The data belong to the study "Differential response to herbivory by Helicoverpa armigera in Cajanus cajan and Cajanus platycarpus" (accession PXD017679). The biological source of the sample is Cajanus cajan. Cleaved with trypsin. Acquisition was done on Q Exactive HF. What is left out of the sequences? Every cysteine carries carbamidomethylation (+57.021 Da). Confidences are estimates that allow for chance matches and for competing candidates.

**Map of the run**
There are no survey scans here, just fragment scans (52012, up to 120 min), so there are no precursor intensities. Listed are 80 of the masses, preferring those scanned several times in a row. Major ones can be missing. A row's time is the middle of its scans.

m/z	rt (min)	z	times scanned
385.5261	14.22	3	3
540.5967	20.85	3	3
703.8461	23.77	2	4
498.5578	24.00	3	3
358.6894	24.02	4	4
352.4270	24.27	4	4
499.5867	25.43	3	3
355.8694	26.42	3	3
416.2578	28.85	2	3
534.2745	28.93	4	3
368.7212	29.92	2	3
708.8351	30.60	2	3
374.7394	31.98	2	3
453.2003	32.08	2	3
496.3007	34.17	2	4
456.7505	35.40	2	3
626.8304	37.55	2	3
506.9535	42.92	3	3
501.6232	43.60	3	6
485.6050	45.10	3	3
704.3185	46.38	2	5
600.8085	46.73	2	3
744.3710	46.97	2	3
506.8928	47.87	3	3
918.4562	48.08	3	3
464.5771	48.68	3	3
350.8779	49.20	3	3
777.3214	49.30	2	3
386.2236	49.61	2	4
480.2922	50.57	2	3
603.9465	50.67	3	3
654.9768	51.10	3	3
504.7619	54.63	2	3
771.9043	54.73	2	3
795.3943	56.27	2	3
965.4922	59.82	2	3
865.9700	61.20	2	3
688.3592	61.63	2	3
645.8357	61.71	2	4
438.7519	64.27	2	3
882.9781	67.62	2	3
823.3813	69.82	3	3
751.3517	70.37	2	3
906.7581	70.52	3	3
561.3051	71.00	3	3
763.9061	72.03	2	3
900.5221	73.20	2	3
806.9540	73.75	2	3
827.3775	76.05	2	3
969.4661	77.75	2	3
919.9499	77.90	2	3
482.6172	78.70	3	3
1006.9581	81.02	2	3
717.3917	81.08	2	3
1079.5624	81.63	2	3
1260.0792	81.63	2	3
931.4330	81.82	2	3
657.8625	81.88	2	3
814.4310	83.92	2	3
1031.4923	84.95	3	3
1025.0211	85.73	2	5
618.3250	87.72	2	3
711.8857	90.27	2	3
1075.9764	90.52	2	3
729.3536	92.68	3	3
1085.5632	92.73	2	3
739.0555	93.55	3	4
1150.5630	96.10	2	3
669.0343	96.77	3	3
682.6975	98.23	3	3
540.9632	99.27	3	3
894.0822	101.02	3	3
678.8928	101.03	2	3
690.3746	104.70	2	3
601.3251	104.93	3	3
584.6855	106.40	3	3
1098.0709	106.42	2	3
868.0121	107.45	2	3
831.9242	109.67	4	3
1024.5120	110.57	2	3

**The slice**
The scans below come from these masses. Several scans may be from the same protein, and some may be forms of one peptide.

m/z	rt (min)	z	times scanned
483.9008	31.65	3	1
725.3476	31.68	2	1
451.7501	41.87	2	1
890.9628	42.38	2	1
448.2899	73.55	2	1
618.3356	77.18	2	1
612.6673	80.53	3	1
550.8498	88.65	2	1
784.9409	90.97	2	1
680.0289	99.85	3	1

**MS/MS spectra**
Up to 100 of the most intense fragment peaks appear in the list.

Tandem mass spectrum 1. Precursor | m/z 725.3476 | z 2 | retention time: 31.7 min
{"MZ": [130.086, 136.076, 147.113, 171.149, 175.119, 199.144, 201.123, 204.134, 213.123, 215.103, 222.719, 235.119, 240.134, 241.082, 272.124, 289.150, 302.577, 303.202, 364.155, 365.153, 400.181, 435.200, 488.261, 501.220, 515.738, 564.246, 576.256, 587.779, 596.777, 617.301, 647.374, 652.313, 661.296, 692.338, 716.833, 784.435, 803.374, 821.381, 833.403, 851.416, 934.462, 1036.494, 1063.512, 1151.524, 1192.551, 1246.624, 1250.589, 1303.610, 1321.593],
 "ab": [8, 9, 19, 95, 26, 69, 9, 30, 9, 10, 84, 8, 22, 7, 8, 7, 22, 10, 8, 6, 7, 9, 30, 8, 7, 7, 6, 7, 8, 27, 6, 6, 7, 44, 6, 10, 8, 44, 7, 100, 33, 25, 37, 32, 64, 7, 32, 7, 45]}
Explained peaks: 175.119 is y1; 435.200 is y3; 564.246 is y4; 692.338 is y5; 821.381 is y6; 934.462 is y7; 1063.512 is y8; 1192.551 is y9; 596.777 is y9++; 1321.593 is y10; 661.296 is y10++; 803.374 is y6-H2O; 587.779 is y9-H2O++; 240.134 is b2-H2O; 716.833 is precursor-NH3++; 501.220 is EEEL internal
Proposed peptides:
1. KEEELEKEMER [0.99]
From: ADP,ATP carrier protein (KK1_000171, A0A151SGX8)
Probable second peptide in the scan: VVVDGQPHEHGFK (2+, m/z 724.87): 147.113 is y1; 199.144 is b2; 488.261 is y4; 617.301 is y5; 851.416 is y7; 1036.494 is y9; 1151.524 is y10; 1250.589 is y11

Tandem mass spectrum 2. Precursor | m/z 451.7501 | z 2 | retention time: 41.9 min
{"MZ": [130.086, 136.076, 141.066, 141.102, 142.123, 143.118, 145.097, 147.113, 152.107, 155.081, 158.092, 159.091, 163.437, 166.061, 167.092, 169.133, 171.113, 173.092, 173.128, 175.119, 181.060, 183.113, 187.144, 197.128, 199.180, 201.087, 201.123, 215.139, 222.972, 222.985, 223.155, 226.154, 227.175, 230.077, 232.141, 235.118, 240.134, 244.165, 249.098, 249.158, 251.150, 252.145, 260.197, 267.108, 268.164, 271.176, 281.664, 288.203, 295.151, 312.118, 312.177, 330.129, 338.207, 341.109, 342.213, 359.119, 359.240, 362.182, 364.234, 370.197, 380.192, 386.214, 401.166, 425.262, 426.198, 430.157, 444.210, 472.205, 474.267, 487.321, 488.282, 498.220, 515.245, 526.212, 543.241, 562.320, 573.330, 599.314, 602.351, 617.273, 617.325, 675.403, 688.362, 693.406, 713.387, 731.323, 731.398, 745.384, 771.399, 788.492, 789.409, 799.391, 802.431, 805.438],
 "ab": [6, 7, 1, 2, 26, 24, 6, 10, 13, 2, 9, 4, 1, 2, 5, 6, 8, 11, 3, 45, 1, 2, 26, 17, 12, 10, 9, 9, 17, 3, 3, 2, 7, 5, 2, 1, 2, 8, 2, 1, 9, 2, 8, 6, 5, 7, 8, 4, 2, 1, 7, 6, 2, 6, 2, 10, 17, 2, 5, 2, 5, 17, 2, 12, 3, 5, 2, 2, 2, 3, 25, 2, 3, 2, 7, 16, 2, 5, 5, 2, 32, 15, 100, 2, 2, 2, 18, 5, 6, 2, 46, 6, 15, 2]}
Explained peaks: 175.119 is y1; 288.203 is y2; 359.240 is y3; 488.282 is y4; 617.325 is y5; 688.362 is y6; 789.409 is y7; 215.139 is b2; 158.092 is y1-NH3; 271.176 is y2-NH3; 342.213 is y3-NH3; 599.314 is y5-H2O; 771.399 is y7-H2O; 197.128 is b2-H2O; 268.164 is b3-H2O; 187.144 is a2; 145.097 is TA-CO internal; 155.081 is TA-H2O internal; 173.092 is TA internal; 201.087 is AE internal; 312.118 is AEE-H2O internal; 330.129 is AEE internal; 401.166 is AEEA internal
Proposed peptides:
1. LTAEEALR [0.99]
From: Delta(3)-Delta(2)-enoyl-CoA isomerase (KK1_027455, A0A151S7G8)

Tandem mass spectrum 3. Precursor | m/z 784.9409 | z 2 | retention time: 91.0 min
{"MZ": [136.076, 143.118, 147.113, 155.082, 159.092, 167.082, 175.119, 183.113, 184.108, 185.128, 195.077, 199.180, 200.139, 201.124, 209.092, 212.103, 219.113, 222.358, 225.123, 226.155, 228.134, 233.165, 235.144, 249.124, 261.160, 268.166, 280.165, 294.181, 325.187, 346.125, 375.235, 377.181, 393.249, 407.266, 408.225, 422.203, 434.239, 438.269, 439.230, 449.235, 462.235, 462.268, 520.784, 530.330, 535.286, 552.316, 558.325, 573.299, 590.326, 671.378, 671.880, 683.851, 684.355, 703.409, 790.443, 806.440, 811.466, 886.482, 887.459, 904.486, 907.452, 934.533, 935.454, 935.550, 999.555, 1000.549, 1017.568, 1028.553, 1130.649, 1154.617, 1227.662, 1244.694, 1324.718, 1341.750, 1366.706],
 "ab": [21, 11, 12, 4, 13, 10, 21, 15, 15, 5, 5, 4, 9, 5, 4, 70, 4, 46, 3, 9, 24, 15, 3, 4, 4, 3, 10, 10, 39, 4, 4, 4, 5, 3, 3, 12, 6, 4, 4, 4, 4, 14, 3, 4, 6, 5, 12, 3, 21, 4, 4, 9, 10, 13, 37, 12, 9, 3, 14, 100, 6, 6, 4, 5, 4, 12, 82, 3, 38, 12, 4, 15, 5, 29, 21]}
Explained peaks: 175.119 is y1; 375.235 is y3; 462.268 is y4; 590.326 is y5; 703.409 is y6; 790.443 is y7; 904.486 is y8; 1017.568 is y9; 1130.649 is y10; 1244.694 is y11; 1341.750 is y12; 671.378 is y12++; 228.134 is b2; 325.187 is b3; 439.230 is b4; 552.316 is b5; 573.299 is y5-NH3; 886.482 is y8-H2O; 887.459 is y8-NH3; 999.555 is y9-H2O; 1000.549 is y9-NH3; 1227.662 is y11-NH3; 1324.718 is y12-NH3; 422.203 is b4-NH3; 535.286 is b5-NH3; 200.139 is a2; 183.113 is SI-H2O internal; 184.108 is NP-CO internal; 201.124 is SI internal; 212.103 is NP internal; 438.269 is PNLL internal; 671.880 is y12++ M+1
Proposed peptides:
1. LNPNLLNSIQSSLR [0.99]
From: Delta(3)-Delta(2)-enoyl-CoA isomerase (KK1_027455, A0A151S7G8)

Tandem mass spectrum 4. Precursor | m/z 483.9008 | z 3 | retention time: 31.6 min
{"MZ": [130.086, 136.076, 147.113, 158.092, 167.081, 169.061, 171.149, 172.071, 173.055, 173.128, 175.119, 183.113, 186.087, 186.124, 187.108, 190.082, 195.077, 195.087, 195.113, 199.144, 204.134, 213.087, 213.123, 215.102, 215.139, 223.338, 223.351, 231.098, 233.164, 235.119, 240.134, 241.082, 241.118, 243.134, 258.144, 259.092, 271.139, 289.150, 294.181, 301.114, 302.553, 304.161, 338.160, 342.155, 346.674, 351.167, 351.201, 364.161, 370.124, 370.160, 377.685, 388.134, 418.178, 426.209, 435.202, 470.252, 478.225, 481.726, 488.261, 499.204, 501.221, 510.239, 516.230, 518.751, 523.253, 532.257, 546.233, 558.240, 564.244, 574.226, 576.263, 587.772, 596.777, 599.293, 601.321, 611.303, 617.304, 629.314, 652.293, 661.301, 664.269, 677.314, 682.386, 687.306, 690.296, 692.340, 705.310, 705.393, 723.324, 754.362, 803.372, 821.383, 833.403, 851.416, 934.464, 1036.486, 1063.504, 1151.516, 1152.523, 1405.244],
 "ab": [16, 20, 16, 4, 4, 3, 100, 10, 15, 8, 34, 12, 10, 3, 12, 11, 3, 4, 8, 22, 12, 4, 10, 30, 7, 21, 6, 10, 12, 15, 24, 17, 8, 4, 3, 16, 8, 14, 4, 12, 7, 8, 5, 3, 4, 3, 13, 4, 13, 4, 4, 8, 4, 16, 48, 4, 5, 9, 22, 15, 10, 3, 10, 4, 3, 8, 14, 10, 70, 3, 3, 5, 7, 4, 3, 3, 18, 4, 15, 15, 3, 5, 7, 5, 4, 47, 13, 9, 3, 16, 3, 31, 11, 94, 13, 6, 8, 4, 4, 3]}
The same neutral mass as scan 1, in a different charge state and at about the same time. The peaks in common include scan 1's y3, y4, y5, y6, y7, y8, y9++ and y10++.
Explained peaks: 175.119 is y1; 304.161 is y2; 435.202 is y3; 564.244 is y4; 692.340 is y5; 346.674 is y5++; 821.383 is y6; 934.464 is y7; 1063.504 is y8; 532.257 is y8++; 596.777 is y9++; 661.301 is y10++; 258.144 is b2; 516.230 is b4; 629.314 is b5; 158.092 is y1-NH3; 418.178 is y3-NH3; 546.233 is y4-H2O; 338.160 is y5-NH3++; 803.372 is y6-H2O; 523.253 is y8-H2O++; 587.772 is y9-H2O++; 652.293 is y10-H2O++; 240.134 is b2-H2O; 241.118 is b2-NH3; 370.160 is b3-NH3; 499.204 is b4-NH3; 611.303 is b5-H2O; 601.321 is a5; 478.225 is precursor-NH3+++; 370.124 is EEE-H2O internal; 388.134 is EEE internal; 501.221 is EEEL internal
Proposed peptides:
1. KEEELEKEMER [0.99]
From: ADP,ATP carrier protein (KK1_000171, A0A151SGX8)

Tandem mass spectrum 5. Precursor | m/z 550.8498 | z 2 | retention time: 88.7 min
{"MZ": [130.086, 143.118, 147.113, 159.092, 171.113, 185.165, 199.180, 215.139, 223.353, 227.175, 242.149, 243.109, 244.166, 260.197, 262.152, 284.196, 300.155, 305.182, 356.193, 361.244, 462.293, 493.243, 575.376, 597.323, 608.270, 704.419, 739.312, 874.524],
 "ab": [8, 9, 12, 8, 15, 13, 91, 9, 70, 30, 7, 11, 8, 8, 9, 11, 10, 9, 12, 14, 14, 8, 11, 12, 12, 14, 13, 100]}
Explained peaks: 147.113 is y1; 260.197 is y2; 361.244 is y3; 462.293 is y4; 575.376 is y5; 704.419 is y6; 874.524 is y8; 227.175 is b2; 284.196 is b3; 130.086 is y1-NH3; 199.180 is a2; 143.118 is LG-CO internal; 171.113 is LG internal; 215.139 is IT internal; 300.155 is GIE internal
Proposed peptides:
1. LLGIEITTLK [0.99]
From: ADP,ATP carrier protein (KK1_000171, A0A151SGX8)

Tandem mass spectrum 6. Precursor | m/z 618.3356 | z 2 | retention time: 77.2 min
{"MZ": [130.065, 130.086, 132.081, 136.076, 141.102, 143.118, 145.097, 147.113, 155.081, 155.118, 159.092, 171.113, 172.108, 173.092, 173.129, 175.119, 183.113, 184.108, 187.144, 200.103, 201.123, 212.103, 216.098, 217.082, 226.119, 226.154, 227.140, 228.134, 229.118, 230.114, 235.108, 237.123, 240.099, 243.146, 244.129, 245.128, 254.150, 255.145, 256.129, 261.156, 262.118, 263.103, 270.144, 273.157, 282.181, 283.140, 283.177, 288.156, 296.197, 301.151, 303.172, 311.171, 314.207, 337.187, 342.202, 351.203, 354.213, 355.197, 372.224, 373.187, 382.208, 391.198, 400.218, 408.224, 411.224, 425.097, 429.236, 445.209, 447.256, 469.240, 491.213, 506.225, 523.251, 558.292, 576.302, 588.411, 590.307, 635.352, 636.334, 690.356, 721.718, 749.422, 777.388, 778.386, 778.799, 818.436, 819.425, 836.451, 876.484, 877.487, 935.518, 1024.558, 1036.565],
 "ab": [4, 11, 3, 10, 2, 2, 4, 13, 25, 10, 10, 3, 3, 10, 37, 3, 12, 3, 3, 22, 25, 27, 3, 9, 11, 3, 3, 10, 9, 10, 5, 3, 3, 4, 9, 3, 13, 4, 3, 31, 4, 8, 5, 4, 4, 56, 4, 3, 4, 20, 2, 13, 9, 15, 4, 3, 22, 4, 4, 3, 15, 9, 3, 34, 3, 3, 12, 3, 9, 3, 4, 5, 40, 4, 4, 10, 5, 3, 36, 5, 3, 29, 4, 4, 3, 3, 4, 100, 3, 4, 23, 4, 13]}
Explained peaks: 147.113 is y1; 261.156 is y2; 408.224 is y3; 523.251 is y4; 636.334 is y5; 749.422 is y6; 836.451 is y7; 935.518 is y8; 1036.565 is y9; 200.103 is b3; 301.151 is b4; 400.218 is b5; 130.086 is y1-NH3; 243.146 is y2-H2O; 244.129 is y2-NH3; 391.198 is y3-NH3; 506.225 is y4-NH3; 818.436 is y7-H2O; 819.425 is y7-NH3; 283.140 is b4-H2O; 382.208 is b5-H2O; 469.240 is b6-H2O; 172.108 is a3; 273.157 is a4; 372.224 is a5; 145.097 is AT-CO internal; 155.081 is AT-H2O internal; 173.092 is AT internal; 173.129 is TV-CO internal; 183.113 is TV-H2O internal; 201.123 is TV internal; 212.103 is GAT-H2O internal; 229.118 is LD internal; 230.114 is GAT internal; 235.108 is DF-CO internal; 262.118 is FN internal; 263.103 is DF internal; 270.144 is TVS-H2O internal; 288.156 is TVS internal; 296.197 is SIL-H2O internal; 314.207 is SIL internal; 342.202 is ILD internal; 429.236 is SILD internal
Proposed peptides:
1. AGATVSILDFNK [0.99]
From: 2-phytyl-1,4-beta-naphthoquinone methyltransferase, chloroplastic (MENG, A0A151TGH6)

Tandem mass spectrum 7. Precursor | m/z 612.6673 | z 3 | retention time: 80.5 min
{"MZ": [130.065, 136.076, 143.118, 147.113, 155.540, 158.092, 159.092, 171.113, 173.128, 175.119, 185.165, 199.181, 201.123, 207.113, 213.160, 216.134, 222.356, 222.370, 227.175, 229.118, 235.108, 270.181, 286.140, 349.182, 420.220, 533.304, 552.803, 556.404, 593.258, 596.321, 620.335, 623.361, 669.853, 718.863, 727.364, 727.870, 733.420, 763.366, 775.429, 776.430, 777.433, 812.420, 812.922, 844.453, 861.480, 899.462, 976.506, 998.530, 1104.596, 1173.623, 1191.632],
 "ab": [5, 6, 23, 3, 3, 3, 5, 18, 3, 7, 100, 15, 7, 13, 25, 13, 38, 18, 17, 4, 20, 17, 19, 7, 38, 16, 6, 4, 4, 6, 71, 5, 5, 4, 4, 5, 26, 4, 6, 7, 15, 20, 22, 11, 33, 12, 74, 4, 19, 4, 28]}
Explained peaks: 175.119 is y1; 349.182 is y3; 420.220 is y4; 533.304 is y5; 620.335 is y6; 733.420 is y7; 861.480 is y8; 976.506 is y9; 1104.596 is y10; 552.803 is y10++; 1191.632 is y11; 596.321 is y11++; 669.853 is y12++; 727.364 is y13++; 812.420 is y15++; 213.160 is b2; 270.181 is b3; 158.092 is y1-NH3; 844.453 is y8-NH3; 1173.623 is y11-H2O; 185.165 is a2; 143.118 is IG-CO internal; 171.113 is IG internal; 173.128 is LS-CO internal; 201.123 is LS internal; 207.113 is FS-CO internal; 216.134 is SK internal; 229.118 is LD internal; 235.108 is FS internal; 286.140 is GLD internal; 727.870 is y13++ M+1; 812.922 is y15++ M+1
Proposed peptides:
1. VIGLDFSKDQLSIASSR [0.99]
From: 2-phytyl-1,4-beta-naphthoquinone methyltransferase, chloroplastic (MENG, A0A151TGH6)

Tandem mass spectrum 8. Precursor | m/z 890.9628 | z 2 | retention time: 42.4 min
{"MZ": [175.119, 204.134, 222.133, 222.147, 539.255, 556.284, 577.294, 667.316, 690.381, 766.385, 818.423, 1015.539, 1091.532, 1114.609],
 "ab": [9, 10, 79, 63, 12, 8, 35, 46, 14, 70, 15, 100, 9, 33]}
Explained peaks: 204.134 is y2; 577.294 is y6; 690.381 is y7; 1015.539 is y10; 1114.609 is y11; 539.255 is b6; 667.316 is b7; 766.385 is b8
Proposed peptides:
1. VGGSTHQVPVEIGSTQGK [0.90]
From: Small ribosomal subunit protein uS7c (rps7, A0A151R6C9)

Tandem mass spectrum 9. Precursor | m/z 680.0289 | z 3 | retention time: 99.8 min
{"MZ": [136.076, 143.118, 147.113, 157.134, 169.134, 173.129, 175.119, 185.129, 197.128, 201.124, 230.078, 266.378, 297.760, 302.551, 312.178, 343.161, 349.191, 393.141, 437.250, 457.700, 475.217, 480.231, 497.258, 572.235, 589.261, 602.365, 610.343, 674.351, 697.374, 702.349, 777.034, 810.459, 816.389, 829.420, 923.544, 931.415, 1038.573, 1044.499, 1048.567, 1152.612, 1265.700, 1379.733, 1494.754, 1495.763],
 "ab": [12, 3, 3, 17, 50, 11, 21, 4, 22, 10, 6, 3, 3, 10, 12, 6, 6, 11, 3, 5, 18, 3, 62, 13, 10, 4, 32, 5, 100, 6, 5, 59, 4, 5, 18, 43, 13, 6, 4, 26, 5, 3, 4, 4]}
Explained peaks: 175.119 is y1; 312.178 is y2; 497.258 is y4; 610.343 is y5; 697.374 is y6; 349.191 is y6++; 810.459 is y7; 923.544 is y8; 1038.573 is y9; 1152.612 is y10; 1265.700 is y11; 1379.733 is y12; 1494.754 is y13; 829.420 is y14++; 185.129 is b2; 480.231 is y4-NH3; 157.134 is a2; 674.351 is precursor-NH3+++; 169.134 is PV-CO internal; 173.129 is LS-CO internal; 197.128 is PV internal; 201.124 is LS internal; 230.078 is DN internal; 343.161 is DNL internal; 393.141 is YDN internal; 475.217 is PVYD internal; 589.261 is PVYDN internal; 702.349 is PVYDNL internal; 136.076 is Y immonium; 1495.763 is y13 M+1
Proposed peptides:
1. IAPVYDNLNDLLSLGQHR [0.99]
From: 2-phytyl-1,4-beta-naphthoquinone methyltransferase, chloroplastic (MENG, A0A151TGH6)

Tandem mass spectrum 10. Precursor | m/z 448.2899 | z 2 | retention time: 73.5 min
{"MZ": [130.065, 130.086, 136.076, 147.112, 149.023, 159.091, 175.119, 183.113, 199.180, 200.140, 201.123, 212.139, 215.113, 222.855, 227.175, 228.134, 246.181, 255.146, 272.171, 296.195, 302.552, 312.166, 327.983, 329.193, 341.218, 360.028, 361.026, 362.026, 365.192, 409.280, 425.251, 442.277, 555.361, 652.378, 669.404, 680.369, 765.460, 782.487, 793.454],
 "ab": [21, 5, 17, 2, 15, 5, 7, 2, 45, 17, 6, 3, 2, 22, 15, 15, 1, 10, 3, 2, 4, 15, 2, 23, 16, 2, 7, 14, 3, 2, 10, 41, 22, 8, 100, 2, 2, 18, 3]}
Explained peaks: 175.119 is y1; 272.171 is y2; 329.193 is y3; 442.277 is y4; 555.361 is y5; 669.404 is y6; 782.487 is y7; 227.175 is b2; 341.218 is b3; 255.146 is y2-NH3; 312.166 is y3-NH3; 425.251 is y4-NH3; 652.378 is y6-NH3; 765.460 is y7-NH3; 199.180 is a2; 200.140 is LN-CO internal; 228.134 is LN internal
Proposed peptides:
1. LLNILGPR [0.99]
From: ADP,ATP carrier protein (KK1_000171, A0A151SGX8)

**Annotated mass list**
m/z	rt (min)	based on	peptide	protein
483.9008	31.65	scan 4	KEEELEKEMER	ADP,ATP carrier protein (A0A151SGX8)
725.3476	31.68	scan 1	KEEELEKEMER	ADP,ATP carrier protein (A0A151SGX8)
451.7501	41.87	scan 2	LTAEEALR	Delta(3)-Delta(2)-enoyl-CoA isomerase (A0A151S7G8)
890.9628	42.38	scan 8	VGGSTHQVPVEIGSTQGK	rps7
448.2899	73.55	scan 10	LLNILGPR	ADP,ATP carrier protein (A0A151SGX8)
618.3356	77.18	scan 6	AGATVSILDFNK	MENG
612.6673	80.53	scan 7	VIGLDFSKDQLSIASSR	MENG
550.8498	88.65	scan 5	LLGIEITTLK	ADP,ATP carrier protein (A0A151SGX8)
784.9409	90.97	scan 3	LNPNLLNSIQSSLR	Delta(3)-Delta(2)-enoyl-CoA isomerase (A0A151S7G8)
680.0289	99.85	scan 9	IAPVYDNLNDLLSLGQHR	MENG

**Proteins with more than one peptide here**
- Scans 1, 4, 5 and 10: 3 peptides of ADP,ATP carrier protein (KK1_000171, A0A151SGX8). These scans cover residues 90-99, 203-210 and 564-574 of its 616 residues.
- Scans 2 and 3: 2 peptides of Delta(3)-Delta(2)-enoyl-CoA isomerase (KK1_027455, A0A151S7G8). These scans cover residues 23-36 and 165-172 of its 236 residues.
- Scans 6, 7 and 9: 3 peptides of 2-phytyl-1,4-beta-naphthoquinone methyltransferase, chloroplastic (MENG, A0A151TGH6). These scans cover residues 32-49, 91-107 and 164-175 of its 251 residues.